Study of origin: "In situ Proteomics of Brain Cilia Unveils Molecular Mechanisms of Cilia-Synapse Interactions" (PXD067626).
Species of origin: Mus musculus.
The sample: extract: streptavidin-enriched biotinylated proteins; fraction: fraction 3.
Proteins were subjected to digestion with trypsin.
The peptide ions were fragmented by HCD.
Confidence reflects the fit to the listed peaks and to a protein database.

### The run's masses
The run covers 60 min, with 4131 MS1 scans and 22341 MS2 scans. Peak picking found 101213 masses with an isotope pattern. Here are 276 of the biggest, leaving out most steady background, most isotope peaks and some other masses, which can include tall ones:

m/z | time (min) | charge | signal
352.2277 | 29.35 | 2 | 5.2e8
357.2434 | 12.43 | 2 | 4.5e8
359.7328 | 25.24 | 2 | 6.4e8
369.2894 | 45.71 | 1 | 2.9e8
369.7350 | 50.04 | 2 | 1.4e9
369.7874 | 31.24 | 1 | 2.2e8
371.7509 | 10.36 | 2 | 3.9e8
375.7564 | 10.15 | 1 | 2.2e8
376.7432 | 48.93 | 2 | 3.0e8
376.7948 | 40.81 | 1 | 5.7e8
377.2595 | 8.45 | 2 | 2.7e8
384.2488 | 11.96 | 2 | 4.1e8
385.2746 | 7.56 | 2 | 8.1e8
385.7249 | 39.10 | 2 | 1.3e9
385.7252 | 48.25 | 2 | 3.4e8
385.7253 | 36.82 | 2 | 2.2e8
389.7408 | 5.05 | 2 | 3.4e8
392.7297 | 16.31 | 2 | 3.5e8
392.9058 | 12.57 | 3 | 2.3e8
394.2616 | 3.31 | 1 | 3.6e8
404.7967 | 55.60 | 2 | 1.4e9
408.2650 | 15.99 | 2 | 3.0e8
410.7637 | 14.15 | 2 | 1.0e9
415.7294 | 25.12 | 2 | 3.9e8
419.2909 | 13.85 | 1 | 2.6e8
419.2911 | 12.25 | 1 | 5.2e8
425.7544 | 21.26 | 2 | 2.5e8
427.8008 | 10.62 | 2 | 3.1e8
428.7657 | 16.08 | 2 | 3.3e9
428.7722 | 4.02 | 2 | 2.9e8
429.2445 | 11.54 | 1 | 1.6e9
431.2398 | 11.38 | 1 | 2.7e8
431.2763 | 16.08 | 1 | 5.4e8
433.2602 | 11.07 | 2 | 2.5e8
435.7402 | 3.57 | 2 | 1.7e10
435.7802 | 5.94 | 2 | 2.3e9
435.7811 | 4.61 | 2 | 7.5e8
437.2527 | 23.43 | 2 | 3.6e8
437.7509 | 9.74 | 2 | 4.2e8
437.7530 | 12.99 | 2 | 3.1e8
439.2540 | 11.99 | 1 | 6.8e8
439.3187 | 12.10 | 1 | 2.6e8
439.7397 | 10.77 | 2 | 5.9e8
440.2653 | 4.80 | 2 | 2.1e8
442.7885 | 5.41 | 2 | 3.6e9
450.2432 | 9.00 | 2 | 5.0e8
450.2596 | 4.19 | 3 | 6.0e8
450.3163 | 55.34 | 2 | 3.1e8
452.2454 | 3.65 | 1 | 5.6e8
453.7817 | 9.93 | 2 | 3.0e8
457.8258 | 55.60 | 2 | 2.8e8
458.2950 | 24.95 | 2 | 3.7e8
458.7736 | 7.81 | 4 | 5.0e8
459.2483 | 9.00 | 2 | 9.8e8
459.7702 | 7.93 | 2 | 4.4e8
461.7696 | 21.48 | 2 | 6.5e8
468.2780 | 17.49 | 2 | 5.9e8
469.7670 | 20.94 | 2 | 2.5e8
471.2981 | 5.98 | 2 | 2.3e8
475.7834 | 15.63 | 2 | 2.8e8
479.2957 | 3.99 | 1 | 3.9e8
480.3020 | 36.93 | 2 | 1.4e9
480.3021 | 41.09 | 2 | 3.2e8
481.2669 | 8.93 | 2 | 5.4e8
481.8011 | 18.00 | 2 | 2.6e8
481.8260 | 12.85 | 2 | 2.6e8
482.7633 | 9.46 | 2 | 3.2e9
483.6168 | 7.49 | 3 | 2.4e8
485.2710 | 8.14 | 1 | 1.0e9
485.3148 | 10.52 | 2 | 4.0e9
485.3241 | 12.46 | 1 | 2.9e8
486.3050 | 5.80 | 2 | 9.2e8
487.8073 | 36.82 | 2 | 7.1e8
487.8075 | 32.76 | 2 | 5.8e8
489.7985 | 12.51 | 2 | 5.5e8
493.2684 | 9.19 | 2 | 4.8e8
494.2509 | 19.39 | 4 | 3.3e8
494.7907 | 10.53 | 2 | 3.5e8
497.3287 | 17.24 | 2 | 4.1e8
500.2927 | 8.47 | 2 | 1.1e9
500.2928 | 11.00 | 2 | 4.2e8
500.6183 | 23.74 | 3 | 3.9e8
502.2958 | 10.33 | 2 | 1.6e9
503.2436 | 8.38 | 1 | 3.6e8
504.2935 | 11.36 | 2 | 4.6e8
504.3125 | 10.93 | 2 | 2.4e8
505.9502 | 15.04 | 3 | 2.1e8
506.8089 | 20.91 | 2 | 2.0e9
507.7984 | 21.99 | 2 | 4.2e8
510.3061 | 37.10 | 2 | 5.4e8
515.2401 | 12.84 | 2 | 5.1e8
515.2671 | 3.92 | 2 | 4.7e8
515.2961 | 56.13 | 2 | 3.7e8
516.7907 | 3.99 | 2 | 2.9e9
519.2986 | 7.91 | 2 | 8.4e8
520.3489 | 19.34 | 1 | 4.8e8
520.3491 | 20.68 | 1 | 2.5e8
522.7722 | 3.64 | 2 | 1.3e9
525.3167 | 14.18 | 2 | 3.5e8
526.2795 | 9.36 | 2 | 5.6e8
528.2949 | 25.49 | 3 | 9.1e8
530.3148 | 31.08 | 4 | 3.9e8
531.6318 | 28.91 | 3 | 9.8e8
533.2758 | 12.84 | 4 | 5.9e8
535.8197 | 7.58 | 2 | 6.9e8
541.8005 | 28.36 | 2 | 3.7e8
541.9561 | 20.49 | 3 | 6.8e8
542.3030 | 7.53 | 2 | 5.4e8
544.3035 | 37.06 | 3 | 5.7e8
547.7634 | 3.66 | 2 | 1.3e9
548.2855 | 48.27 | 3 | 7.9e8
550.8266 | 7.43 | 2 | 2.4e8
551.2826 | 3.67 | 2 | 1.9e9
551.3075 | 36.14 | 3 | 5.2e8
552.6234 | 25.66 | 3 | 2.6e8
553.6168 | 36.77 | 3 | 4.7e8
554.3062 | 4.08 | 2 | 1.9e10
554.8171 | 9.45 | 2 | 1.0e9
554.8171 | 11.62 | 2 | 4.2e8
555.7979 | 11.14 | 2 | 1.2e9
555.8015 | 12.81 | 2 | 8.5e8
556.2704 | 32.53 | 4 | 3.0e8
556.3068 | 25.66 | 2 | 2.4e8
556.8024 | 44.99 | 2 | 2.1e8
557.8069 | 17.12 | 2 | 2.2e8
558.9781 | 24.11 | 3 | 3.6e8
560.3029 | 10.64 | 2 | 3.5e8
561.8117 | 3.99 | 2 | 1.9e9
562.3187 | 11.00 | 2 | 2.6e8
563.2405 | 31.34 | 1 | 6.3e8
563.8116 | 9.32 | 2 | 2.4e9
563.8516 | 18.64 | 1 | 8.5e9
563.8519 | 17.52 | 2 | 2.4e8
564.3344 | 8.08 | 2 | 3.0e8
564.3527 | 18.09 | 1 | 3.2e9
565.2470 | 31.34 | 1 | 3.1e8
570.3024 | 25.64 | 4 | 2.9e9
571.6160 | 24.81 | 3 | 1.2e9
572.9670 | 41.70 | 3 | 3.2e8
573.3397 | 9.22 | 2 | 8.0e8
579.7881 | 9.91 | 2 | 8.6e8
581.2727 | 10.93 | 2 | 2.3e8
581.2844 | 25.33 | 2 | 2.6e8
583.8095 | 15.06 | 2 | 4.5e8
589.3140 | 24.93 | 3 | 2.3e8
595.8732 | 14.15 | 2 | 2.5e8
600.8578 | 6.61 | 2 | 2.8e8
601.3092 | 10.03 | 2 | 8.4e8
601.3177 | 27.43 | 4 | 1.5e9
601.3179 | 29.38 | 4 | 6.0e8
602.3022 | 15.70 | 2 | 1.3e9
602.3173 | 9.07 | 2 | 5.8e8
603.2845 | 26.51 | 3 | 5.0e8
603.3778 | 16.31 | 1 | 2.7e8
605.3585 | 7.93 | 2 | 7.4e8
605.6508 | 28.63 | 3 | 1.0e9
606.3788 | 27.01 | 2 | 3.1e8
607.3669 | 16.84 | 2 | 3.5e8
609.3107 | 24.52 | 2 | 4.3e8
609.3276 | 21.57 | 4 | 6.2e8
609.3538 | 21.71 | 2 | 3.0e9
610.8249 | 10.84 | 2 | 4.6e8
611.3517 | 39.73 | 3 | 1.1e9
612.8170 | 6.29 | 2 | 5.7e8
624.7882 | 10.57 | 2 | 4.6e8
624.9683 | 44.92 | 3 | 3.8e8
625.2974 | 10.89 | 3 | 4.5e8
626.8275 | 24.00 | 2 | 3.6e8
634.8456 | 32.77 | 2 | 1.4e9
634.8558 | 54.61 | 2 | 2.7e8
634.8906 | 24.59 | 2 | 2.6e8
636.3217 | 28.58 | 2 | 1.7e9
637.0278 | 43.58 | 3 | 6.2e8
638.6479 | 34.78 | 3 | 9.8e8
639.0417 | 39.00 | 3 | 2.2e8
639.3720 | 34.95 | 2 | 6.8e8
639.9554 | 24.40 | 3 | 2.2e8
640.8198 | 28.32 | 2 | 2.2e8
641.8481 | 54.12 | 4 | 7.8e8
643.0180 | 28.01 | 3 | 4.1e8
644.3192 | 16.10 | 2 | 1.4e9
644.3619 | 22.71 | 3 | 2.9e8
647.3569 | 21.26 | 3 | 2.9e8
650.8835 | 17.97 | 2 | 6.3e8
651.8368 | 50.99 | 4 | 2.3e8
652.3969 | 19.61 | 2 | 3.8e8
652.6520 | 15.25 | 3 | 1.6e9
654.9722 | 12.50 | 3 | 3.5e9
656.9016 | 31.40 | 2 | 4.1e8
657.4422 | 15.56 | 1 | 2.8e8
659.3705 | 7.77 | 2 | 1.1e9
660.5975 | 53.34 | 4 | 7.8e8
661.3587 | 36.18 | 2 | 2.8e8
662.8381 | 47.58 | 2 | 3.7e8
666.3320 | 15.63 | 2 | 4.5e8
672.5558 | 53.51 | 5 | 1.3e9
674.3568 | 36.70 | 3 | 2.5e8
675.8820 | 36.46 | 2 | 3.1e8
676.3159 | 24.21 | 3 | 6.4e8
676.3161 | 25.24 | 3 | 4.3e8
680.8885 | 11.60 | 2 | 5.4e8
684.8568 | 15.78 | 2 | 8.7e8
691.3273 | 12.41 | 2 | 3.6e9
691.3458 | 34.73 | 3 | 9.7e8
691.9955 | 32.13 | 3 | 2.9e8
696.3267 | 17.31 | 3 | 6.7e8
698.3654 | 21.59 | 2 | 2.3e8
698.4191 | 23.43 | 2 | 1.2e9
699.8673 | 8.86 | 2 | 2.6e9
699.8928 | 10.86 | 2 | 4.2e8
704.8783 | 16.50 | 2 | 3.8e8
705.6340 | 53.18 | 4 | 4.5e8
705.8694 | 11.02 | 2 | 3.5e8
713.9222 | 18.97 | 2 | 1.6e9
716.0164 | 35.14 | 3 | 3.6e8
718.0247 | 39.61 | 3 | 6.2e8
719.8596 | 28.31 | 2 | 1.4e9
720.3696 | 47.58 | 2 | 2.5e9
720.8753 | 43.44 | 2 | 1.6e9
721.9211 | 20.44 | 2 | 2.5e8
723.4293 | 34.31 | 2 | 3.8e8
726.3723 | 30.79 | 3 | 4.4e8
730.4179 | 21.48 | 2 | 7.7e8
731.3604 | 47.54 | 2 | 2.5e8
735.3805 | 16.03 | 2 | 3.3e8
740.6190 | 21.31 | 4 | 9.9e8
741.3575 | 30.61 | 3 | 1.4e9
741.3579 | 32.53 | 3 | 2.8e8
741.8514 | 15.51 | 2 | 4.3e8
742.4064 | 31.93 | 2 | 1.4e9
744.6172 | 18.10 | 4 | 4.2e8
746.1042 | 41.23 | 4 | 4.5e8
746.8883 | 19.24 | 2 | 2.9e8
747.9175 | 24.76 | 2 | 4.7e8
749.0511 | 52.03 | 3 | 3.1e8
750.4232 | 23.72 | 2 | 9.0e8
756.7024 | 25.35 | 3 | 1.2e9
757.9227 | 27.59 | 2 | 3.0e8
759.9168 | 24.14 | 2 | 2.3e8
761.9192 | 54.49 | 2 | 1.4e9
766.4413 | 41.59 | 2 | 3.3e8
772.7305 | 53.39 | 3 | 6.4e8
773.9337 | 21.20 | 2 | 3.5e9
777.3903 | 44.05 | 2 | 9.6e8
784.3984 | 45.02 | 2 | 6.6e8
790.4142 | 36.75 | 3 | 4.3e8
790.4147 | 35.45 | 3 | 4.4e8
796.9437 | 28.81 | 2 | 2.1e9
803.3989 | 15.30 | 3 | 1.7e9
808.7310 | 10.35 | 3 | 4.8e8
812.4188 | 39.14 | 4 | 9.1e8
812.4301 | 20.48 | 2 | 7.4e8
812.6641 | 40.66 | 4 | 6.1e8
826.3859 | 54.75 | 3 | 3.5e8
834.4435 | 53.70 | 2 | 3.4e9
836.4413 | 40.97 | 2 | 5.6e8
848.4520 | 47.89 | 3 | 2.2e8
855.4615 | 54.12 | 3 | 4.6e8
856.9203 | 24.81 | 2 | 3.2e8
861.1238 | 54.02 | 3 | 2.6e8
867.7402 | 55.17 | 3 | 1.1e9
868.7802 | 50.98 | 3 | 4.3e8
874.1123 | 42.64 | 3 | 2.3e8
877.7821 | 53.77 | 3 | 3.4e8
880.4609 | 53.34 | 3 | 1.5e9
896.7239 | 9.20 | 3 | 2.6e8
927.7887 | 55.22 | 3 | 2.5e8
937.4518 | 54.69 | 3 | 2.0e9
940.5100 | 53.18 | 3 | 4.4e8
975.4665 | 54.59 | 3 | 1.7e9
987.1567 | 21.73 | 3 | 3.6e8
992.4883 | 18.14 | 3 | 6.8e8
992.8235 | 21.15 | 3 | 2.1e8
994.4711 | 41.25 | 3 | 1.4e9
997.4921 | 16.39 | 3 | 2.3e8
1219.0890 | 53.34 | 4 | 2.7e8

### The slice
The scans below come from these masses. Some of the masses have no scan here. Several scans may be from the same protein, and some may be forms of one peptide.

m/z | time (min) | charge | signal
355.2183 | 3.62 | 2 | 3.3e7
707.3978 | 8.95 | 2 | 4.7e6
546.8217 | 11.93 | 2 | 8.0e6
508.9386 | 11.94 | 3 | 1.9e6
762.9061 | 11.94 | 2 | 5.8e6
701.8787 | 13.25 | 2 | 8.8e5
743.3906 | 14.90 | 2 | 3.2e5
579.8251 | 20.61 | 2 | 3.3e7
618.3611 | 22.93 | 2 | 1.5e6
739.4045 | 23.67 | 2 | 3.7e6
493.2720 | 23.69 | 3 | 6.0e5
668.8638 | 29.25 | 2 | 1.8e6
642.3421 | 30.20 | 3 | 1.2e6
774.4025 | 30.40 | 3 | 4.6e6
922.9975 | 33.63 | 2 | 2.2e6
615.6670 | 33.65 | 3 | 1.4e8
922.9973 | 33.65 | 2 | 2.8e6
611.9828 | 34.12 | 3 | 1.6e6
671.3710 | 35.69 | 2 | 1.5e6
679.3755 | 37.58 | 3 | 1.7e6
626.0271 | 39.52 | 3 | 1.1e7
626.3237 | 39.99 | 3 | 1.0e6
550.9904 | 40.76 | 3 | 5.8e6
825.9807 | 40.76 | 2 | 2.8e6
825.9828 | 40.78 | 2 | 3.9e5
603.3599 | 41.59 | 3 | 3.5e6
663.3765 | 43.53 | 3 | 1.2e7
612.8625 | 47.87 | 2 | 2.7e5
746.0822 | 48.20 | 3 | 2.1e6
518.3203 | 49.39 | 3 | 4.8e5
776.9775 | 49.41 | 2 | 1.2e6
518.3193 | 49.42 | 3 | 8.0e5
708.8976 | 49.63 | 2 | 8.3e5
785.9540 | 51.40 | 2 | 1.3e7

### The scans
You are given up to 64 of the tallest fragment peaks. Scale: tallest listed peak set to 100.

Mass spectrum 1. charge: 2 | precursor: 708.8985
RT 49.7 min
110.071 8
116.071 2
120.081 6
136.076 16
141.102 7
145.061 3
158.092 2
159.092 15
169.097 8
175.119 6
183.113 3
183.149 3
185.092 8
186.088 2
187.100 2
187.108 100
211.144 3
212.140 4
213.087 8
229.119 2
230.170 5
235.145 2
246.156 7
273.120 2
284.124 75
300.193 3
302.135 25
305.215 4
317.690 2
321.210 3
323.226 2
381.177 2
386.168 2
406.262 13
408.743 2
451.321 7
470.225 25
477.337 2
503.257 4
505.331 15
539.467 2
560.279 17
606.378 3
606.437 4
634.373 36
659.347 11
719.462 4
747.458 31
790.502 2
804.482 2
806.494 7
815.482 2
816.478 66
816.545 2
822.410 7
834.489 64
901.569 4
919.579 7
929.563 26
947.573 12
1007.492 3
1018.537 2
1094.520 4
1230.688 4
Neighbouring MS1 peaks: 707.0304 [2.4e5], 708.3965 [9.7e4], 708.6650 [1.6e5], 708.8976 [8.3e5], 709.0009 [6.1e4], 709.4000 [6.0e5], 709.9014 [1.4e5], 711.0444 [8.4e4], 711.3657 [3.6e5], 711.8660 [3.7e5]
Assignments:
- y2 +PA, 187.108
- y3 +D, 302.135
- y5 +PA, 470.225
- b1 +[TMTpro]-T, 406.262
- b2 +V, 505.331
- b3 +E, 634.373
- b4 +L, 747.458
- b5 +S, 834.489
- b6 +I, 947.573
- b9 +PAD, 1230.688
- y2-H2O, 169.097
- y3-H2O, 284.124
- b5-H2O, 816.478
- b6-H2O, 929.563
- a2, 477.337
- a3, 606.378
- a4, 719.462
- a5, 806.494
- a6, 919.579
- int(IP-CO), 183.149
- int(DP-CO), 185.092
- int(IP), 211.144
- int(DP), 213.087
- int(VE), 229.119
- int(PADP), 381.177
- whole tag, 305.215
Best match: [TMTpro]-TVELSIPADPA
Posterior probability: 99%

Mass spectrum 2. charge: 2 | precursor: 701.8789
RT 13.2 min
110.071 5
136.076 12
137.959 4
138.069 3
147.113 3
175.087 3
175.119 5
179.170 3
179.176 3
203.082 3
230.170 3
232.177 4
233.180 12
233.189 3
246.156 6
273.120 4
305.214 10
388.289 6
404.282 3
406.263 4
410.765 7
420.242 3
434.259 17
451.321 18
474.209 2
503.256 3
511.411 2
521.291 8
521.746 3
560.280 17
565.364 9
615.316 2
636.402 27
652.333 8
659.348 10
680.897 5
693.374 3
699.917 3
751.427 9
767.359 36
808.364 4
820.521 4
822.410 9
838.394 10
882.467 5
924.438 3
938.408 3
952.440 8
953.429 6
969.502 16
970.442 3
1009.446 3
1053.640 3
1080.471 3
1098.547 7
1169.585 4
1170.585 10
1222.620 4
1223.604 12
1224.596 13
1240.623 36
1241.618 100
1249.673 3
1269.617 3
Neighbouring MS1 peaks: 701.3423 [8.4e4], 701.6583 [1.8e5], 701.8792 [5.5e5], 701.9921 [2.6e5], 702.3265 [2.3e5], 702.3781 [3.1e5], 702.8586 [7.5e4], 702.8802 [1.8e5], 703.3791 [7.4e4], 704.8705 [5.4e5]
Assignments:
- y1 +K[TMTpro], 451.321
- y2 +N, 565.364
- y3 +A, 636.402
- y4 +D, 751.427
- y5 +M, 882.467
- y6 +S, 969.502
- b1 +[TMTpro]-E, 434.259
- b2 +S, 521.291
- b3 +M, 652.333
- b4 +D, 767.359
- b5 +A, 838.394
- b6 +N, 952.440
- a1, 406.263
- a6, 924.438
- prec-NH3++, 693.374
- whole tag, 305.214
Best match: [TMTpro]-ESMDANK[TMTpro]
Posterior probability: 99%

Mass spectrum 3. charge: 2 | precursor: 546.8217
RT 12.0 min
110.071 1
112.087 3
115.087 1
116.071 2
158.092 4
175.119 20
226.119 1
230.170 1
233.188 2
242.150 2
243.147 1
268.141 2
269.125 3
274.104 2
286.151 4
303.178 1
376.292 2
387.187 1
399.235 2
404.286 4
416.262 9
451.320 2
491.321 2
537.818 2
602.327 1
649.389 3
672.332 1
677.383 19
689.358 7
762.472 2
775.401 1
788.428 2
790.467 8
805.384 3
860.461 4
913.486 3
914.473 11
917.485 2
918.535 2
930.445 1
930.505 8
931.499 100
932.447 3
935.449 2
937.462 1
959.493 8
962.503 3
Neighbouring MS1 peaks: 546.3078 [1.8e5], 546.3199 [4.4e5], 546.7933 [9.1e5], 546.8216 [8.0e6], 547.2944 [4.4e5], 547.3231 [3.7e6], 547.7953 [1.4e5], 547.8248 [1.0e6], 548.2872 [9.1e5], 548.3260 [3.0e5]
Assignments:
- y1 +R, 175.119
- y2 +Q, 303.178
- y3 +L, 416.262
- y5 +GE, 602.327
- y6 +S, 689.358
- b1 +[TMTpro]-V, 404.286
- b2 +S, 491.321
- b4 +GE, 677.383
- b5 +L, 790.467
- b6 +Q, 918.535
- y1-NH3, 158.092
- y2-NH3, 286.151
- y3-NH3, 399.235
- y6-NH3, 672.332
- a1, 376.292
- a4, 649.389
- a5, 762.472
- prec-H2O++, 537.818
- int(SGE), 274.104
- int(SGEL), 387.187
- imm(R-NH3), 112.087
Best match: [TMTpro]-VSGELQR
Posterior probability: 95%

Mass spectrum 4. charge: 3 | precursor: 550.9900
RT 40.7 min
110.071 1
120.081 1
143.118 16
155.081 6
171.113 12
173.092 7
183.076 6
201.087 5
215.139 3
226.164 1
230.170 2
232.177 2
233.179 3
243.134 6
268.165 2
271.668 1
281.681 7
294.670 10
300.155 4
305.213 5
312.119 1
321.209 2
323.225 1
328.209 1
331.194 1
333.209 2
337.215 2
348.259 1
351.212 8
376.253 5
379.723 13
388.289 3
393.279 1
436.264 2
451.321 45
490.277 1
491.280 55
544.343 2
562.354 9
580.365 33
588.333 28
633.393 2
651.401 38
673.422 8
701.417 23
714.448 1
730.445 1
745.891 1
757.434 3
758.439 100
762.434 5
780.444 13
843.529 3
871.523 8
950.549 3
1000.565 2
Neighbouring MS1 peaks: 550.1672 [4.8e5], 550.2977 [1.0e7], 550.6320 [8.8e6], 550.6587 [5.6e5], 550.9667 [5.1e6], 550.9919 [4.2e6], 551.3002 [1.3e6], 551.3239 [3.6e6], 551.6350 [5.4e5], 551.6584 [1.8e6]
Assignments:
- y1 +K[TMTpro], 451.321
- y1++, 226.164
- y2 +E, 580.365
- y3 +A, 651.401
- y4 +E, 780.444
- y6 +GL, 950.549
- b1 +[TMTpro]-A, 376.253
- b2 +D, 491.280
- b3 +P, 588.333
- b4 +L, 701.417
- b5 +G, 758.439
- b6 +L, 871.523
- b7 +E, 1000.565
- y2-H2O, 562.354
- y2-H2O++, 281.681
- y3-H2O, 633.393
- y4-H2O, 762.434
- a1, 348.259
- a4, 673.422
- a5, 730.445
- a6, 843.529
- int(LG-CO), 143.118
- int(LG), 171.113
- int(EA-CO), 173.092
- int(EA-H2O), 183.076
- int(EA), 201.087
- int(LE-CO), 215.139
- int(LE), 243.134
- int(PLG), 268.165
- int(GLE), 300.155
- whole tag, 305.213
Best match: [TMTpro]-ADPLGLEAEK[TMTpro]
Posterior probability: 99%

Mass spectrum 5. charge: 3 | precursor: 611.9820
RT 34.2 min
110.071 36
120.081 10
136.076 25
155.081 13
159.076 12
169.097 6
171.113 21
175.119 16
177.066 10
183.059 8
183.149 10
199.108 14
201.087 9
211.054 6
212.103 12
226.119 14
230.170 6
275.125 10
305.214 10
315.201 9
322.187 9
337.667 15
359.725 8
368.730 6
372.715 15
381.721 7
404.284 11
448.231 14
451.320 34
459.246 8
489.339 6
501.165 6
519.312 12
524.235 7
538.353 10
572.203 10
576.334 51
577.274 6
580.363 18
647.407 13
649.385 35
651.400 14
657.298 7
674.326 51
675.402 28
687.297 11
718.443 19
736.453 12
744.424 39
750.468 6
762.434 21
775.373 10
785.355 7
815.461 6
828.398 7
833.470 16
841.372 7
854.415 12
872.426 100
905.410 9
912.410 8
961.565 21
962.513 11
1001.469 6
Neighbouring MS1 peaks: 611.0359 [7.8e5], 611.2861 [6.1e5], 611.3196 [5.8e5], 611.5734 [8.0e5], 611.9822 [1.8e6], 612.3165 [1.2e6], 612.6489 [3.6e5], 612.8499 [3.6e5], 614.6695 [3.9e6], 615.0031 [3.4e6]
Assignments:
- y1 +R, 175.119
- y3 +SW, 448.231
- y4 +E, 577.274
- y5 +P, 674.326
- y5++, 337.667
- y6 +T, 775.373
- y7 +P, 872.426
- y8 +E, 1001.469
- b1 +[TMTpro]-V, 404.284
- b2 +D, 519.312
- b3 +G, 576.334
- b4 +V, 675.402
- b5 +S, 762.434
- b6 +A, 833.470
- b7 +E, 962.513
- y5-NH3, 657.298
- y7-H2O, 854.415
- b5-H2O, 744.424
- b6-H2O, 815.461
- a4, 647.407
- int(SA), 159.076
- int(PT-CO), 171.113
- int(PT), 199.108
- int(AE), 201.087
- whole tag, 305.214
Best match: [TMTpro]-VDGVSAEPTPESWR
Posterior probability: 99%

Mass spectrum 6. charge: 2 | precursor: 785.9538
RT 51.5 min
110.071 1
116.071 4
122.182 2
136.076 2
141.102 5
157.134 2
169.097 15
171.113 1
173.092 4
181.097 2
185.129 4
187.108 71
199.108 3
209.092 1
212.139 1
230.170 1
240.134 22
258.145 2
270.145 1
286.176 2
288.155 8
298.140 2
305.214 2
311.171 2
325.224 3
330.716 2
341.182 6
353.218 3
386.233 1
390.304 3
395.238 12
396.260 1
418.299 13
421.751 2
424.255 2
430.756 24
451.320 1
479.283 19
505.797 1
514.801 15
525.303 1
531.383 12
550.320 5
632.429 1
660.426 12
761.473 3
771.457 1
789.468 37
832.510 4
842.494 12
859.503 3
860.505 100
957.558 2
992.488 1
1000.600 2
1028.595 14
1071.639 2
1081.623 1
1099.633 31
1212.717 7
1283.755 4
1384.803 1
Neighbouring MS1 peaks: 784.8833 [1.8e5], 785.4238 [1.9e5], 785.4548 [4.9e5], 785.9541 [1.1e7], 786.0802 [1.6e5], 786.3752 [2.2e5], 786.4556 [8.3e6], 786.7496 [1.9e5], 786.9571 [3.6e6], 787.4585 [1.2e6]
Assignments:
- y2 +PA, 187.108
- y3 +T, 288.155
- b1 +[TMTpro]-I, 418.299
- b2 +I, 531.383
- b3 +E, 660.426
- b4 +E, 789.468
- b5 +A, 860.505
- b6 +P, 957.558
- b7 +A, 1028.595
- b8 +A, 1099.633
- b9 +I, 1212.717
- b10 +A, 1283.755
- b11 +T, 1384.803
- y2-H2O, 169.097
- y3-H2O, 270.145
- y4-H2O, 341.182
- y6-H2O, 525.303
- b4-H2O, 771.457
- b5-H2O, 842.494
- b8-H2O, 1081.623
- a1, 390.304
- a3, 632.429
- a4, 761.473
- a5, 832.510
- a7, 1000.600
- a8, 1071.639
- int(AI-CO), 157.134
- int(TP-CO), 171.113
- int(AT), 173.092
- int(TP-H2O), 181.097
- int(AI), 185.129
- int(TP), 199.108
- int(APA), 240.134
- int(IAT), 286.176
- int(EAP), 298.140
- int(APAA), 311.171
- int(PAAI), 353.218
- int(PAAIA), 424.255
- whole tag, 305.214
Best match: [TMTpro]-IIEEAPAAIATPA
Posterior probability: 99%

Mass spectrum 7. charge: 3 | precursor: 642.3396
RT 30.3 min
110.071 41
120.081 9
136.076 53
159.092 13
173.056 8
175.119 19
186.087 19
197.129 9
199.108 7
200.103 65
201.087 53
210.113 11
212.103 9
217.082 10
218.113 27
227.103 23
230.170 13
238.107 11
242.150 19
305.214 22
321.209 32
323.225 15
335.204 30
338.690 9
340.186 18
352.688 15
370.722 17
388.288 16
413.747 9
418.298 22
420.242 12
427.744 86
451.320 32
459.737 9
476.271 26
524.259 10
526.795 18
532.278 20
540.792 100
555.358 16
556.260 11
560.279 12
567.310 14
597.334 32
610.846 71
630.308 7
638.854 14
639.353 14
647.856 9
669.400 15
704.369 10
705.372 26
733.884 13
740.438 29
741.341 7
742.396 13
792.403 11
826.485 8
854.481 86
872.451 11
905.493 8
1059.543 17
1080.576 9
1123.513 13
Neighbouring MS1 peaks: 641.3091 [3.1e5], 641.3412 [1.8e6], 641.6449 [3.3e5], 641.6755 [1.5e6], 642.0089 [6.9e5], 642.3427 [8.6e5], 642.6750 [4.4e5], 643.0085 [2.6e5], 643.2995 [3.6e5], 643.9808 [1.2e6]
Assignments:
- y2 +QA, 218.113
- b1 +[TMTpro]-I, 418.298
- b2 +H, 555.358
- b3 +N, 669.400
- b3++, 335.204
- b4 +A, 740.438
- b4++, 370.722
- b5 +N, 854.481
- b5++, 427.744
- b6++ +P, 476.271
- b7 +E, 1080.576
- b7++, 540.792
- b8++ +L, 597.334
- b9++ +T, 647.856
- b10++ +D, 705.372
- b11++ +G, 733.884
- y2-H2O, 200.103
- y2-NH3, 201.087
- b7-NH3++, 532.278
- b9-H2O++, 638.854
- a5, 826.485
- int(DG), 173.056
- int(NA), 186.087
- int(PE-CO), 199.108
- int(NP), 212.103
- int(TD), 217.082
- int(PE), 227.103
- int(QI), 242.150
- int(PEL), 340.186
- int(PELTD), 556.260
- imm(H), 110.071
- whole tag, 305.214
- b9-H2O++ isotope, 639.353
Best match: [TMTpro]-IHNANPELTDGQIQA
Posterior probability: 99%

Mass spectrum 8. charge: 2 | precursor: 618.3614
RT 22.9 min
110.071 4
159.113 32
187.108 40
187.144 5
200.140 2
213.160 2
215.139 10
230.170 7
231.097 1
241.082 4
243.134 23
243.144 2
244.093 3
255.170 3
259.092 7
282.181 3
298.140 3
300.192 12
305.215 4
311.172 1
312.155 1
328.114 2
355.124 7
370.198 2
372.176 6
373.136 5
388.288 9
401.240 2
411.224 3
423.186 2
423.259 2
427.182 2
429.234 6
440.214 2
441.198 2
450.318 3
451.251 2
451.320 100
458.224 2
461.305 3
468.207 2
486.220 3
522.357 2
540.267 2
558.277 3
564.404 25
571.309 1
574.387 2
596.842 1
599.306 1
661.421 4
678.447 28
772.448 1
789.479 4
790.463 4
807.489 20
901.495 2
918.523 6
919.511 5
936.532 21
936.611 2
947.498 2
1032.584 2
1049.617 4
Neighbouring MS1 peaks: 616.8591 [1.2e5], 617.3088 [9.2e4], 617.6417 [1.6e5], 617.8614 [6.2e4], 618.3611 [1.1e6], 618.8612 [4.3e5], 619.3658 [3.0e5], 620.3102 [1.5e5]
Assignments:
- y1 +K[TMTpro], 451.320
- y2 +I, 564.404
- y3 +N, 678.447
- y4 +E, 807.489
- y5 +E, 936.532
- y6 +I, 1049.617
- b2 +SV, 187.108
- b3 +I, 300.192
- b4 +E, 429.234
- b5 +E, 558.277
- y3-NH3, 661.421
- y4-H2O, 789.479
- y4-NH3, 790.463
- y5-H2O, 918.523
- y5-NH3, 919.511
- y6-NH3, 1032.584
- b3-H2O, 282.181
- b4-H2O, 411.224
- b5-H2O, 540.267
- a2, 159.113
- a4, 401.240
- int(VI), 213.160
- int(IE-CO), 215.139
- int(EE-CO), 231.097
- int(EE-H2O), 241.082
- int(IE), 243.134
- int(EN), 244.093
- int(EE), 259.092
- int(EEN-H2O), 355.124
- int(IEE), 372.176
- int(EEN), 373.136
- int(IEEN), 486.220
- whole tag, 305.215
Best match: SVIEENIK[TMTpro]
Posterior probability: 99%

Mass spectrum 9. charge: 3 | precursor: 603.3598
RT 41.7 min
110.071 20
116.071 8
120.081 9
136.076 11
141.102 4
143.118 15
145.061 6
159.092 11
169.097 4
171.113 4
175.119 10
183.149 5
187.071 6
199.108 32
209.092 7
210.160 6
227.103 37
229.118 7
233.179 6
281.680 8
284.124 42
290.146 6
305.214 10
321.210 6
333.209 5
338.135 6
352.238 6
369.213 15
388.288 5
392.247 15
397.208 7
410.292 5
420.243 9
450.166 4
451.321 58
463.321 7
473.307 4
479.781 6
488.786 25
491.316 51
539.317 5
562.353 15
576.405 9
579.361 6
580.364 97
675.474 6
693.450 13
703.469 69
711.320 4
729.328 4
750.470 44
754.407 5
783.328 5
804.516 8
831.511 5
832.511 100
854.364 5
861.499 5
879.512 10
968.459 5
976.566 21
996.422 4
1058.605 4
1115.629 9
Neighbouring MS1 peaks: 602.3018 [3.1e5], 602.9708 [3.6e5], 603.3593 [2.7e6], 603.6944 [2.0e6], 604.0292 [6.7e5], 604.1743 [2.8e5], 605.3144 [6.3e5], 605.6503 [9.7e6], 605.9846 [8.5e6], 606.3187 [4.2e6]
Assignments:
- y1 +K[TMTpro], 451.321
- y2 +E, 580.364
- y3 +I, 693.450
- y4 +G, 750.470
- y5 +E, 879.512
- y6 +P, 976.566
- y6++, 488.786
- b1 +[TMTpro]-S, 392.247
- b2 +V, 491.316
- b4 +IV, 703.469
- b5 +E, 832.511
- b7 +PE, 1058.605
- b8 +G, 1115.629
- y2-H2O, 562.353
- y2-H2O++, 281.680
- y5-H2O, 861.499
- y6-H2O++, 479.781
- b2-H2O, 473.307
- a2, 463.321
- a3, 576.405
- a4, 675.474
- a5, 804.516
- int(GI-CO), 143.118
- int(GI), 171.113
- int(EG), 187.071
- int(EP-CO), 199.108
- int(EP-H2O), 209.092
- int(EP), 227.103
- int(VE), 229.118
- int(PEG), 284.124
- int(PEGI), 397.208
- whole tag, 305.214
Best match: [TMTpro]-SVIVEPEGIEK[TMTpro]
Posterior probability: 99%

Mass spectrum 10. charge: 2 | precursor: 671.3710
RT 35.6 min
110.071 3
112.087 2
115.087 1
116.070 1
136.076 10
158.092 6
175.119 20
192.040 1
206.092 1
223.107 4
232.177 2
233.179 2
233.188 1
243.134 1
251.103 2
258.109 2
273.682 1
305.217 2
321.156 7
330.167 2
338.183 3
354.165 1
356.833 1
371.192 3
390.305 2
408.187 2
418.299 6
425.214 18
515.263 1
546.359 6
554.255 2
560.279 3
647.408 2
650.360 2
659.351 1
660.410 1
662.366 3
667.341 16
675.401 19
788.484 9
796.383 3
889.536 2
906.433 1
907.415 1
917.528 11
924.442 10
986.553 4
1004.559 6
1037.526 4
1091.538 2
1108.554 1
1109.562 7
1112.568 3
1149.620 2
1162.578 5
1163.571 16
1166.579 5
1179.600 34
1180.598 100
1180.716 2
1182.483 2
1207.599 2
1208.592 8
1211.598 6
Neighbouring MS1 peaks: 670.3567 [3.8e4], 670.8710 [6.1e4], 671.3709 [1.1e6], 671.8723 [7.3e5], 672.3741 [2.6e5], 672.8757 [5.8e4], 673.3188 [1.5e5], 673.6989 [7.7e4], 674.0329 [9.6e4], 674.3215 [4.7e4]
Assignments:
- y1 +R, 175.119
- y2 +Y, 338.183
- y3 +S, 425.214
- y4 +E, 554.255
- y5 +L, 667.341
- y6 +E, 796.383
- y7 +Q, 924.442
- b1 +[TMTpro]-L, 418.299
- b2 +Q, 546.359
- b3 +E, 675.401
- b4 +L, 788.484
- b5 +E, 917.528
- b6 +S, 1004.559
- y1-NH3, 158.092
- y2-NH3, 321.156
- y3-NH3, 408.187
- y7-H2O, 906.433
- y7-NH3, 907.415
- b6-H2O, 986.553
- b7-H2O, 1149.620
- a1, 390.305
- a3, 647.408
- a5, 889.536
- prec-H2O++, 662.366
- int(SY-CO), 223.107
- int(EL), 243.134
- int(SY), 251.103
- int(QE), 258.109
- int(LES), 330.167
- int(QEL), 371.192
- imm(R-NH3), 112.087
- imm(Y), 136.076
- whole tag, 305.217
Best match: [TMTpro]-LQELESYR
Posterior probability: 99%

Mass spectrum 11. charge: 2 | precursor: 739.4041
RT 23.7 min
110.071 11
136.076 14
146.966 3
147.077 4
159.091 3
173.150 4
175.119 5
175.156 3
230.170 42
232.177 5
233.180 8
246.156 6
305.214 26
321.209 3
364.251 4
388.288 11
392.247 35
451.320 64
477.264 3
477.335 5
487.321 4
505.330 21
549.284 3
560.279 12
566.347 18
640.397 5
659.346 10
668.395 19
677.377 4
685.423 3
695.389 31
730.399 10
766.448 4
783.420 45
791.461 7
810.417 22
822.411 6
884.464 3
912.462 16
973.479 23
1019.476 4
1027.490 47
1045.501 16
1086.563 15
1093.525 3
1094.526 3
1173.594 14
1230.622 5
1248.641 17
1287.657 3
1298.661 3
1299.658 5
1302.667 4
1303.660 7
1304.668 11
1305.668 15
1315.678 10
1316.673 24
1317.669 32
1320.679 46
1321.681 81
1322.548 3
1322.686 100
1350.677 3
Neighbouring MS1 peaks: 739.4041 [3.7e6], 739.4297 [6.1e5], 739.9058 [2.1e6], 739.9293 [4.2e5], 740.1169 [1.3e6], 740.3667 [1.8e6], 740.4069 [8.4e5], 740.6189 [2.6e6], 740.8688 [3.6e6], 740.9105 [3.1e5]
Assignments:
- y1 +K[TMTpro], 451.320
- y2 +D, 566.347
- y3 +E, 695.389
- y4 +D, 810.417
- y5 +Y, 973.479
- y6 +L, 1086.563
- b1 +[TMTpro]-S, 392.247
- b2 +L, 505.330
- b3 +Y, 668.395
- b4 +D, 783.420
- b5 +E, 912.462
- b6 +D, 1027.490
- y3-H2O, 677.377
- b2-H2O, 487.321
- a1, 364.251
- a2, 477.335
- a3, 640.397
- a5, 884.464
- prec-H2O++, 730.399
- imm(Y), 136.076
- whole tag, 305.214
Best match: [TMTpro]-SLYDEDK[TMTpro]
Posterior probability: 99%

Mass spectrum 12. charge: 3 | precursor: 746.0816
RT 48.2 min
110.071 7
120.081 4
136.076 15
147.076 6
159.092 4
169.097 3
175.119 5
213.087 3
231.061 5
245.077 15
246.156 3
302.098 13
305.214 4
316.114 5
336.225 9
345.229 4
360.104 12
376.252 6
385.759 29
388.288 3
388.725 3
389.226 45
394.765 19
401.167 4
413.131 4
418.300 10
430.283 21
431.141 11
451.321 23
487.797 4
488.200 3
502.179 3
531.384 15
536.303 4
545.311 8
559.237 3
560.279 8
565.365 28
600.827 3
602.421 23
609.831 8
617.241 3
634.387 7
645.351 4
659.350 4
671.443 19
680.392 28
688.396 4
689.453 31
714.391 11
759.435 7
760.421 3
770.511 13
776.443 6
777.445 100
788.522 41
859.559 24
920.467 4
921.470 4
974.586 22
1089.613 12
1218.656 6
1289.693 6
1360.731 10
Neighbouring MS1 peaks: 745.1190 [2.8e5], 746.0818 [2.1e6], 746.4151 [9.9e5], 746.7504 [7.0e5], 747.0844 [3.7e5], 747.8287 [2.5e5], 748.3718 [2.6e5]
Assignments:
- y1 +K[TMTpro], 451.321
- y2 +N, 565.365
- y3 +N[Deamidated], 680.392
- y4 +P, 777.445
- y4++, 389.226
- b1 +[TMTpro]-L, 418.300
- b2 +I, 531.384
- b3 +A, 602.421
- b4 +S, 689.453
- b5 +V, 788.522
- b6 +A, 859.559
- b7 +D, 974.586
- b8 +D, 1089.613
- b9 +E, 1218.656
- b10 +A, 1289.693
- b11 +A, 1360.731
- y4-H2O, 759.435
- y4-NH3, 760.421
- b4-H2O, 671.443
- b5-H2O, 770.511
- int(PN[Deamidated]), 213.087
- int(DD), 231.061
- int(DE), 245.077
- int(ADD), 302.098
- int(DEA), 316.114
- int(DDE), 360.104
- int(VADD), 401.167
- int(ADDE), 431.141
- whole tag, 305.214
Best match: [TMTpro]-LIASVADDEAAVPN[Deamidated]NK[TMTpro]
Posterior probability: 95%

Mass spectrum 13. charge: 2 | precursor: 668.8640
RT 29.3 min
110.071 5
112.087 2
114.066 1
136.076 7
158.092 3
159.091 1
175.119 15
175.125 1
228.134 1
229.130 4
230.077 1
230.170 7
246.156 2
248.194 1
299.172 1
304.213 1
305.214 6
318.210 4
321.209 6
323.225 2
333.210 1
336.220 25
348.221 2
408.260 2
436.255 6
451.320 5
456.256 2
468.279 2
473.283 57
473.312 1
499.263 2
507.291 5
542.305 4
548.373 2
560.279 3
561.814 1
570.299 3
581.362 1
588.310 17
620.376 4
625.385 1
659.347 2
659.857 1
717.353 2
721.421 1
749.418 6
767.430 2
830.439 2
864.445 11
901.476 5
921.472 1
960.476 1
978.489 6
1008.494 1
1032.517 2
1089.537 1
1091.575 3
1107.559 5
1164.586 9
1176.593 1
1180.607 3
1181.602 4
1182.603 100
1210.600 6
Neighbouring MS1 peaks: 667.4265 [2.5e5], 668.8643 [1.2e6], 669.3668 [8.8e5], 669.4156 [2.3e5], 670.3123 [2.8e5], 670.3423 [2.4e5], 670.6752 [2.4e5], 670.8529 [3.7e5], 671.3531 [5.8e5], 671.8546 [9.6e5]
Assignments:
- y1 +R, 175.119
- y2 +A, 246.156
- y5 +GGL, 473.283
- y6 +N[Deamidated], 588.310
- y7 +E, 717.353
- y8 +L, 830.439
- y9 +A, 901.476
- b1 +[TMTpro]-M, 436.255
- b2 +A, 507.291
- b3 +L, 620.376
- b4 +E, 749.418
- b5 +N[Deamidated], 864.445
- b6 +G, 921.472
- b7 +G, 978.489
- b8 +L, 1091.575
- y1-NH3, 158.092
- y2-NH3, 229.130
- y5-NH3, 456.256
- b7-H2O, 960.476
- a1, 408.260
- a4, 721.421
- prec-H2O++, 659.857
- int(GGL), 228.134
- int(N[Deamidated]GG), 230.077
- int(GGLA), 299.172
- imm(R-NH3), 112.087
- whole tag, 305.214
Best match: [TMTpro]-MALEN[Deamidated]GGLAR
Posterior probability: 99%

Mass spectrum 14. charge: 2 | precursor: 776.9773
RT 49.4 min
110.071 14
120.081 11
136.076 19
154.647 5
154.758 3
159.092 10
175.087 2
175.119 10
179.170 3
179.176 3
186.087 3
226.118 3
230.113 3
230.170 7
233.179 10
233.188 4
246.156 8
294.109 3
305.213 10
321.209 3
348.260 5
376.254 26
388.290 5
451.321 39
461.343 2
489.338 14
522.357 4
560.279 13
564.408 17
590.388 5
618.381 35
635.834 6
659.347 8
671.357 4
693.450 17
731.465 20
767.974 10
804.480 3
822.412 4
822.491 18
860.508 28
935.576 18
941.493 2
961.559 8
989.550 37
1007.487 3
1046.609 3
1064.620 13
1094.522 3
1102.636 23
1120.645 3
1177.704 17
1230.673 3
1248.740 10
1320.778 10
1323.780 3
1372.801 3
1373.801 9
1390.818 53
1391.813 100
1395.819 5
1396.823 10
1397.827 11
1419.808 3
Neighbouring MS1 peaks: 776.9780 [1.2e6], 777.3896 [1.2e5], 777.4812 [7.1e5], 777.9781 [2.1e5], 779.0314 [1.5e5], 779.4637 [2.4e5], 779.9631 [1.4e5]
Assignments:
- y1 +K[TMTpro], 451.321
- y2 +L, 564.408
- y3 +E, 693.450
- y4 +E, 822.491
- y5 +L, 935.576
- y6 +E, 1064.620
- y7 +L, 1177.704
- b1 +[TMTpro]-A, 376.254
- b2 +L, 489.338
- b3 +E, 618.381
- b4 +L, 731.465
- b5 +E, 860.508
- b6 +E, 989.550
- b7 +L, 1102.636
- y4-H2O, 804.480
- y6-H2O, 1046.609
- a1, 348.260
- a2, 461.343
- a3, 590.388
- a6, 961.559
- prec-H2O++, 767.974
- whole tag, 305.213
Best match: [TMTpro]-ALELEELK[TMTpro]
Posterior probability: 99%

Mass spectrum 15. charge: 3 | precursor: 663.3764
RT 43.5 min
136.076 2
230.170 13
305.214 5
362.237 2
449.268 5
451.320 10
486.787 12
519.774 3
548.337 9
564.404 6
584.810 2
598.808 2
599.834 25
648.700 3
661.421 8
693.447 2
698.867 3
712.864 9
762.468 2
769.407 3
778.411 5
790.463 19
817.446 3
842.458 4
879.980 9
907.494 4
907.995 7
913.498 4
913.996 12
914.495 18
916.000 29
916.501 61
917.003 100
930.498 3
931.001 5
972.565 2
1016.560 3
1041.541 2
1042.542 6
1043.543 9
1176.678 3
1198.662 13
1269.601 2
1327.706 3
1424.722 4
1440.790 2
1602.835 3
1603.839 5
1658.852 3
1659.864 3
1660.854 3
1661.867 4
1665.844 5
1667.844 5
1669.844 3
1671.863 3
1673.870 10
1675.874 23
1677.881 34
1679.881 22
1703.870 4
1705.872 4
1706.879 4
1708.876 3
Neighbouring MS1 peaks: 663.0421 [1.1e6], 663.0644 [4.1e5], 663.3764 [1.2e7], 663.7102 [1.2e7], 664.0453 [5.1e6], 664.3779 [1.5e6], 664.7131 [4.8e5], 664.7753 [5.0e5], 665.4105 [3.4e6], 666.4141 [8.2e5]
Assignments: no assignments
Best match: no reliable match

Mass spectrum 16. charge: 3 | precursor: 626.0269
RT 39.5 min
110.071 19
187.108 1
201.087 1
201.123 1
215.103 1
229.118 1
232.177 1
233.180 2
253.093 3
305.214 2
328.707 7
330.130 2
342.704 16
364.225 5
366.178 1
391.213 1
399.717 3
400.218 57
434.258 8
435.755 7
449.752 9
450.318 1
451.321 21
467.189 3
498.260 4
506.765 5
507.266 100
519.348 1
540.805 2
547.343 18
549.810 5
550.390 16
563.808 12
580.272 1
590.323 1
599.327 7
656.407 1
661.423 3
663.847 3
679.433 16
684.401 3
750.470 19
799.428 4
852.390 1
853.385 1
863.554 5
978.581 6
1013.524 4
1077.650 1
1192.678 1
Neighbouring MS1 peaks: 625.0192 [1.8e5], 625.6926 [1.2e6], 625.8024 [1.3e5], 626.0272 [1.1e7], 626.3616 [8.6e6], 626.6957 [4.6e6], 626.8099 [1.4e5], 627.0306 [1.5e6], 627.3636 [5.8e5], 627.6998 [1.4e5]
Assignments:
- y1 +K[TMTpro], 451.321
- y2 +V, 550.390
- y3 +E, 679.433
- y4 +A, 750.470
- y5 +L, 863.554
- y6 +D, 978.581
- y7 +V, 1077.650
- y8 +D, 1192.678
- b1 +[TMTpro]-E, 434.258
- b2 +L, 547.343
- b3 +H, 684.401
- b3++, 342.704
- b4 +D, 799.428
- b4++, 400.218
- b5++ +V, 449.752
- b6 +D, 1013.524
- b6++, 507.266
- b7++ +L, 563.808
- b8++ +A, 599.327
- b9++ +E, 663.847
- y3-H2O, 661.423
- b4-H2O++, 391.213
- b6-H2O++, 498.260
- b8-H2O++, 590.323
- a2, 519.348
- a3, 656.407
- int(DV-CO), 187.108
- int(AE), 201.087
- int(DL-CO), 201.123
- int(DV), 215.103
- int(DL), 229.118
- int(HD), 253.093
- int(DVD), 330.130
- int(LHD), 366.178
- int(HDVD), 467.189
- imm(H), 110.071
- whole tag, 305.214
Best match: [TMTpro]-ELHDVDLAEVK[TMTpro]
Posterior probability: 99%

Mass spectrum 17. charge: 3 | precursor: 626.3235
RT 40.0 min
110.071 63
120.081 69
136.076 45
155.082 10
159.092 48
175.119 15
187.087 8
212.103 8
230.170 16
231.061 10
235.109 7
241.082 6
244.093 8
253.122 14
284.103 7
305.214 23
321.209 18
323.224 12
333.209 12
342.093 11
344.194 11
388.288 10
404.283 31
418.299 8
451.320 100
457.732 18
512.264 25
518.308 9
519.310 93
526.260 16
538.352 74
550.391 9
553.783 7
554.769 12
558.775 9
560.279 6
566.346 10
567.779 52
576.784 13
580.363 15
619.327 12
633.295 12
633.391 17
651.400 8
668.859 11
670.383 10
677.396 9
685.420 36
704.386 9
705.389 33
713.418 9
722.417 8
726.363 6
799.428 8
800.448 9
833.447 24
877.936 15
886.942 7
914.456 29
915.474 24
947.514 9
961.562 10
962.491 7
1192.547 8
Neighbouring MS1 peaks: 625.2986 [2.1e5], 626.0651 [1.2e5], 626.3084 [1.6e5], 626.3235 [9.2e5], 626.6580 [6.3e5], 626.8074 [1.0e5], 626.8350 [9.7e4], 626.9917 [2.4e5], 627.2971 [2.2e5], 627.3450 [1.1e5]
Assignments:
- y1 +K[TMTpro], 451.320
- y2 +S, 538.352
- y3 +F, 685.420
- y4 +D, 800.448
- y5 +N[Deamidated], 915.474
- b1 +[TMTpro]-V, 404.283
- b2 +D, 519.310
- b3 +W, 705.389
- b4 +Q, 833.447
- b5 +E, 962.491
- b7 +N[Deamidated]D, 1192.547
- a3, 677.396
- int(N[Deamidated]D), 231.061
- int(FS), 235.109
- imm(F), 120.081
- imm(W), 159.092
- whole tag, 305.214
Best match: [TMTpro]-VDWQEN[Deamidated]DFSK[TMTpro]
Posterior probability: 99%

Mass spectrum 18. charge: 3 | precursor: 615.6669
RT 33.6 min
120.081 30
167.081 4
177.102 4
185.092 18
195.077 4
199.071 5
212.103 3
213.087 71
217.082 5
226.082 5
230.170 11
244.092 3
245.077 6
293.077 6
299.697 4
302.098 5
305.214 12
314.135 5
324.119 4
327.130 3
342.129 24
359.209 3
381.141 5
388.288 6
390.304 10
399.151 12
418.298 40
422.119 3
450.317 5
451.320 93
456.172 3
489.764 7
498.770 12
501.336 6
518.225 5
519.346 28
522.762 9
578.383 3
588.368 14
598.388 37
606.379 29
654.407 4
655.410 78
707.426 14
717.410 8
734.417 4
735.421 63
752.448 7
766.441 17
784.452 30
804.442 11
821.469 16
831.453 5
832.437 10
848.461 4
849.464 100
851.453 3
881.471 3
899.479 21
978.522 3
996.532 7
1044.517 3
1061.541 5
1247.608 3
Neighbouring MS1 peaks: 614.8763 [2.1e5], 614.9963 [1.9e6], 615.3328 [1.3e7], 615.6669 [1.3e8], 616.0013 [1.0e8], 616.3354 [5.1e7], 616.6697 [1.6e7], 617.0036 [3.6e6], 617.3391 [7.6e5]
Assignments:
- y1 +K[TMTpro], 451.320
- y2 +F, 598.388
- y2++, 299.697
- y3 +G, 655.410
- y4 +E, 784.452
- y5 +D, 899.479
- y6 +P, 996.532
- y6++, 498.770
- b1 +[TMTpro]-I, 418.298
- b2 +T, 519.346
- b3 +S, 606.379
- b4 +E, 735.421
- b5 +N, 849.464
- b7 +PD, 1061.541
- b9 +EG, 1247.608
- y4-H2O, 766.441
- y5-H2O, 881.471
- y6-H2O, 978.522
- y6-H2O++, 489.764
- b2-H2O, 501.336
- b3-H2O, 588.368
- b4-H2O, 717.410
- b5-H2O, 831.453
- b5-NH3, 832.437
- b7-NH3, 1044.517
- a1, 390.304
- a3, 578.383
- a4, 707.426
- a5, 821.469
- int(PD-CO), 185.092
- int(SE-H2O), 199.071
- int(NP), 212.103
- int(PD), 213.087
- int(SE), 217.082
- int(EN-H2O), 226.082
- int(EN), 244.092
- int(DE), 245.077
- int(DEG), 302.098
- int(PDE-H2O), 324.119
- int(NPD), 327.130
- int(PDE), 342.129
- int(PDEG), 399.151
- int(ENPD), 456.172
- imm(F), 120.081
- whole tag, 305.214
Best match: [TMTpro]-ITSENPDEGFK[TMTpro]
Posterior probability: 99%

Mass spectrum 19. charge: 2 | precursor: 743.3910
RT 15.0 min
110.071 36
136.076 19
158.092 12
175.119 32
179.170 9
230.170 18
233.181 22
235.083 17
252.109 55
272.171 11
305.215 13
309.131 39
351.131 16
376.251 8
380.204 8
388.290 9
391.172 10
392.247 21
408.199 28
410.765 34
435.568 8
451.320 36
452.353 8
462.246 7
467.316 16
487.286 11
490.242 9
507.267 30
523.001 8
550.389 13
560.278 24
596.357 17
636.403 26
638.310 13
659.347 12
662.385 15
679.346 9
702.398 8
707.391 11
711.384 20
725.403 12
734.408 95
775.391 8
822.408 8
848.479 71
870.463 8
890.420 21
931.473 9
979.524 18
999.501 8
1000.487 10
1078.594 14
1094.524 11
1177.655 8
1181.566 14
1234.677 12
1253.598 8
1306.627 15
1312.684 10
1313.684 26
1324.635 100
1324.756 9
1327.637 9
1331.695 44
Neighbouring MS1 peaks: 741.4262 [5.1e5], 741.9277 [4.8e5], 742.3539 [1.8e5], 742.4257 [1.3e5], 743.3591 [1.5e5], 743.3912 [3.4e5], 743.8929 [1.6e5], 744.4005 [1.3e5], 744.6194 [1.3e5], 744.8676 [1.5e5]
Assignments:
- y1 +K[TMTpro], 451.320
- y3 +AN, 636.403
- y5 +PD, 848.479
- y6 +M, 979.524
- y7 +V, 1078.594
- y8 +V, 1177.655
- y9 +G, 1234.677
- b2 +NH, 252.109
- b3 +G, 309.131
- b4 +V, 408.199
- b5 +V, 507.267
- b6 +M, 638.310
- b2-NH3, 235.083
- b4-NH3, 391.172
- b5-NH3, 490.242
- a4, 380.204
- imm(H), 110.071
- whole tag, 305.215
Best match: NHGVVMPDANK[TMTpro]
Posterior probability: 99%

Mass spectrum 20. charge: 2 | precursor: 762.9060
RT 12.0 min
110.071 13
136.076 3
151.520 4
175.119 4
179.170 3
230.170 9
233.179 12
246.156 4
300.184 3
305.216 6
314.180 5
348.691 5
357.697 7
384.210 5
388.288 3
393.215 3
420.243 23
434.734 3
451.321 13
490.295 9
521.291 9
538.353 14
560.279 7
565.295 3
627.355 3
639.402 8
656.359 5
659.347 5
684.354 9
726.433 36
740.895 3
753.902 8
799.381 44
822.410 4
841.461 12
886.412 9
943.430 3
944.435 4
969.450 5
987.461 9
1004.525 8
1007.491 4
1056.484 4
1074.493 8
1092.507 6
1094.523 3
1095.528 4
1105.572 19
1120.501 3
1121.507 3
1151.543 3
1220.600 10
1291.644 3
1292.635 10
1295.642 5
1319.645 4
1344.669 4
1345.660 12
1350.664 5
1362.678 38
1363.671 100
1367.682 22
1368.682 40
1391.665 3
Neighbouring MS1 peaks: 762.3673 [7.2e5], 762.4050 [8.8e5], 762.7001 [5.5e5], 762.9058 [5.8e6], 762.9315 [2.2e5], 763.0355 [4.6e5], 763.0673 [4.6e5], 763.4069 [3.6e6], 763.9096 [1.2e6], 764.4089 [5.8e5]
Assignments:
- y1 +K[TMTpro], 451.321
- y2 +S, 538.353
- y3 +T, 639.402
- y4 +S, 726.433
- y5 +D, 841.461
- y6 +Y, 1004.525
- y7 +T, 1105.572
- b1 +[TMTpro]-D, 420.243
- b2 +T, 521.291
- b3 +Y, 684.354
- b4 +D, 799.381
- b5 +S, 886.412
- b6 +T, 987.461
- b7 +S, 1074.493
- b6-H2O, 969.450
- b7-H2O, 1056.484
- a3, 656.359
- prec-H2O++, 753.902
- imm(Y), 136.076
- whole tag, 305.216
Best match: [TMTpro]-DTYDSTSK[TMTpro]
Posterior probability: 99%

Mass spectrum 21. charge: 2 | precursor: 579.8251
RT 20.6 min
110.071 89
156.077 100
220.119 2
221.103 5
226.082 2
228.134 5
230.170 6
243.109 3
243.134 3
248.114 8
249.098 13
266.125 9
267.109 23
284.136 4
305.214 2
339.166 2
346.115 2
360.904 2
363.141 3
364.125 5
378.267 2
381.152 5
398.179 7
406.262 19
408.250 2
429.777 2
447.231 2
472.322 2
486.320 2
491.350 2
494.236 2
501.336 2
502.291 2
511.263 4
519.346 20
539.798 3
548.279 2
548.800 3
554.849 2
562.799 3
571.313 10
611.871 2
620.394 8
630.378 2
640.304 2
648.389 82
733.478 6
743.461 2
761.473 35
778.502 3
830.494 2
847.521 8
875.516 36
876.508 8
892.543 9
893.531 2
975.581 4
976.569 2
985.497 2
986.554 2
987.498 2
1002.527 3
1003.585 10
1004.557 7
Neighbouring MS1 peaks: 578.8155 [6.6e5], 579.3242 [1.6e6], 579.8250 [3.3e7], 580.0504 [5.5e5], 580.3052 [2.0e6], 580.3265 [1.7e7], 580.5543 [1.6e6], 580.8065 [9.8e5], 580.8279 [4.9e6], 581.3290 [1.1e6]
Assignments:
- y1 +H, 156.077
- y2 +Q, 284.136
- y3 +N, 398.179
- y4 +L, 511.263
- y5 +E, 640.304
- b1 +[TMTpro]-T, 406.262
- b2 +L, 519.346
- b3 +E, 648.389
- b4 +L, 761.473
- b5 +N, 875.516
- y2-H2O, 266.125
- y2-NH3, 267.109
- y3-NH3, 381.152
- y4-NH3, 494.236
- b2-H2O, 501.336
- b3-H2O, 630.378
- b4-H2O, 743.461
- b6-NH3, 986.554
- a1, 378.267
- a2, 491.350
- a3, 620.394
- a4, 733.478
- a5, 847.521
- prec-NH3++, 571.313
- int(LN), 228.134
- int(NQ), 243.109
- int(LE), 243.134
- imm(H), 110.071
- whole tag, 305.214
Best match: [TMTpro]-TLELNQH
Posterior probability: 99%

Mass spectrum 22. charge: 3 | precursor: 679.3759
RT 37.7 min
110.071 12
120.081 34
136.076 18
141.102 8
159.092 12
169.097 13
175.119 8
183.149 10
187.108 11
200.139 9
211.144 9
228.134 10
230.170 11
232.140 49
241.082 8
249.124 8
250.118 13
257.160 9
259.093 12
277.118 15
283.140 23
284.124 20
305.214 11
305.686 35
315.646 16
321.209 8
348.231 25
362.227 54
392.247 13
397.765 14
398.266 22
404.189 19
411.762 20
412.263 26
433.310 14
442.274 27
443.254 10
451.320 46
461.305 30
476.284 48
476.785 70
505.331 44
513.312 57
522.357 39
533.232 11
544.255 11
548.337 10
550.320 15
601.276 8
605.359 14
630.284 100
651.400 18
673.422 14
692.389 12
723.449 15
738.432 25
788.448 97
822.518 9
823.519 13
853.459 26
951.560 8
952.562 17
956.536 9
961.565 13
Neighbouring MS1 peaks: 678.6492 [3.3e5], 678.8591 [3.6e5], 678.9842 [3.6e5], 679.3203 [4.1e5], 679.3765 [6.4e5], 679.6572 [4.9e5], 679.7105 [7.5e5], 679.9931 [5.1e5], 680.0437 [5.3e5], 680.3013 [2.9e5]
Assignments:
- y1 +K[TMTpro], 451.320
- y2 +A, 522.357
- y3 +E, 651.400
- y4 +S, 738.432
- y5 +D, 853.459
- b1 +[TMTpro]-S, 392.247
- b2 +I, 505.331
- b4 +PA, 673.422
- b5 +D, 788.448
- b7 +PA, 956.536
- y1-H2O, 433.310
- int(PAN), 283.140
- int(PAD), 284.124
- whole tag, 305.214
Best match: [TMTpro]-SIPADPANLDSEAK[TMTpro]
Posterior probability: 99%

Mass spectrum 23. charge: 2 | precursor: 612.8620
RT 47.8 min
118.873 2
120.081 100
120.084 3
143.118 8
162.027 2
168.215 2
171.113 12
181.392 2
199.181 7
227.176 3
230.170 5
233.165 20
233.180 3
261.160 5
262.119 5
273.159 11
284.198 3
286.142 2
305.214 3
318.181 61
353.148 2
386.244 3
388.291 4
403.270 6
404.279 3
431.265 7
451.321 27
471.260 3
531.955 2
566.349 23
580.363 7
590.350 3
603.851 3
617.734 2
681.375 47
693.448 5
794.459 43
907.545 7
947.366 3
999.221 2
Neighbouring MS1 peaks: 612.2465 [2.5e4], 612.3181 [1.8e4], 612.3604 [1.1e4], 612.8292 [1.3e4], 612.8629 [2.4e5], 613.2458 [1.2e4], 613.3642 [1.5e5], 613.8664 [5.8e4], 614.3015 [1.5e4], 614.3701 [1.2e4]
Assignments:
- y1 +K[TMTpro], 451.321
- y2 +D, 566.349
- y3 +D, 681.375
- y4 +I, 794.459
- y5 +I, 907.545
- b2 +GL, 171.113
- b3 +F, 318.181
- b4 +I, 431.265
- a2, 143.118
- a4, 403.270
- prec-H2O++, 603.851
- int(II-CO), 199.181
- int(II), 227.176
- int(LF-CO), 233.165
- int(LF), 261.160
- imm(F), 120.081
- whole tag, 305.214
Best match: GLFIIDDK[TMTpro]
Posterior probability: 99%

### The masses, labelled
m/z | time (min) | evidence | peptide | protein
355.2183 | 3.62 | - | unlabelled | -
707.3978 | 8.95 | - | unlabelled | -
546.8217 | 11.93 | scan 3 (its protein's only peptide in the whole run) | [TMTpro]-VSGELQR | Phpt1 (rests on one peptide)
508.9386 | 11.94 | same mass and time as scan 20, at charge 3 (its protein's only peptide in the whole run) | [TMTpro]-DTYDSTSK[TMTpro] | Inpp5e (rests on one peptide)
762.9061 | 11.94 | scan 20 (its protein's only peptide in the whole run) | [TMTpro]-DTYDSTSK[TMTpro] | Inpp5e (rests on one peptide)
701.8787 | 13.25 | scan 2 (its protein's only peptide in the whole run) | [TMTpro]-ESMDANK[TMTpro] | Gas2 (rests on one peptide)
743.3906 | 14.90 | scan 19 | NHGVVMPDANK[TMTpro] | Aldh6a1
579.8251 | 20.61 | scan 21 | [TMTpro]-TLELNQH | Acaca
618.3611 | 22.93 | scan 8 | SVIEENIK[TMTpro] | Acaca
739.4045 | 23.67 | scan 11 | [TMTpro]-SLYDEDK[TMTpro] | Acaca
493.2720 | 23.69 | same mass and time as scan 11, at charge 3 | [TMTpro]-SLYDEDK[TMTpro] | Acaca
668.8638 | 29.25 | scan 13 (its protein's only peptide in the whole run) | [TMTpro]-MALEN[Deamidated]GGLAR | ITIH4 of Bos taurus, a contaminant (rests on one peptide)
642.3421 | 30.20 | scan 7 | [TMTpro]-IHNANPELTDGQIQA | Acaca
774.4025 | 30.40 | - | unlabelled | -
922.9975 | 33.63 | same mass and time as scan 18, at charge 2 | [TMTpro]-ITSENPDEGFK[TMTpro] | Acaca (or a close relative)
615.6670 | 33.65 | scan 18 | [TMTpro]-ITSENPDEGFK[TMTpro] | Acaca (or a close relative)
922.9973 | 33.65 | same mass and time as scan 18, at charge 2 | [TMTpro]-ITSENPDEGFK[TMTpro] | Acaca (or a close relative)
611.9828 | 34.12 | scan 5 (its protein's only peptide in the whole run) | [TMTpro]-VDGVSAEPTPESWR | Slc27a2 (rests on one peptide)
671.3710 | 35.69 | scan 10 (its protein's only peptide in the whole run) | [TMTpro]-LQELESYR | Bdh2 (rests on one peptide)
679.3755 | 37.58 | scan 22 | [TMTpro]-SIPADPANLDSEAK[TMTpro] | Acaca
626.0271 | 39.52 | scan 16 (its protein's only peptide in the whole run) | [TMTpro]-ELHDVDLAEVK[TMTpro] | Ndrg1 (rests on one peptide)
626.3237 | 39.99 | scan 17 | [TMTpro]-VDWQEN[Deamidated]DFSK[TMTpro] | Acaca
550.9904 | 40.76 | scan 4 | [TMTpro]-ADPLGLEAEK[TMTpro] | Aldh1l1
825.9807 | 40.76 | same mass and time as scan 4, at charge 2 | [TMTpro]-ADPLGLEAEK[TMTpro] | Aldh1l1
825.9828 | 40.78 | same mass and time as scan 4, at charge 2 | [TMTpro]-ADPLGLEAEK[TMTpro] | Aldh1l1
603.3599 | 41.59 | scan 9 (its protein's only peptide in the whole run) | [TMTpro]-SVIVEPEGIEK[TMTpro] | Pzp (rests on one peptide)
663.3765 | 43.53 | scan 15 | unlabelled | -
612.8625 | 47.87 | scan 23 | GLFIIDDK[TMTpro] | Prdx1 (or a close relative)
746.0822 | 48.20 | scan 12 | [TMTpro]-LIASVADDEAAVPN[Deamidated]NK[TMTpro] | Ldhb
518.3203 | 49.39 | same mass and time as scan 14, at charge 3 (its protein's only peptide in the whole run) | [TMTpro]-ALELEELK[TMTpro] | Cald1 (rests on one peptide)
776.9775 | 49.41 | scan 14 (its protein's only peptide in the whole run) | [TMTpro]-ALELEELK[TMTpro] | Cald1 (rests on one peptide)
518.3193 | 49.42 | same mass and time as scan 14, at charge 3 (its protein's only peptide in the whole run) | [TMTpro]-ALELEELK[TMTpro] | Cald1 (rests on one peptide)
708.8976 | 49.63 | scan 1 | [TMTpro]-TVELSIPADPA | Acaca
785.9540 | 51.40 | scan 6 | [TMTpro]-IIEEAPAAIATPA | Acaca

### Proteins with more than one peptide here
- Scans 1, 6, 7, 8, 11, 17, 18, 21 and 22: 9 peptides of Acetyl-CoA carboxylase 1 (Acaca, Q5SWU9). These scans cover residues 10-16, 266-275, 386-398, 509-519, 1272-1278, 1991-2008, 2231-2245 and 2285-2292 of its 2345 residues. 1 of the peptides could also come from a close relative.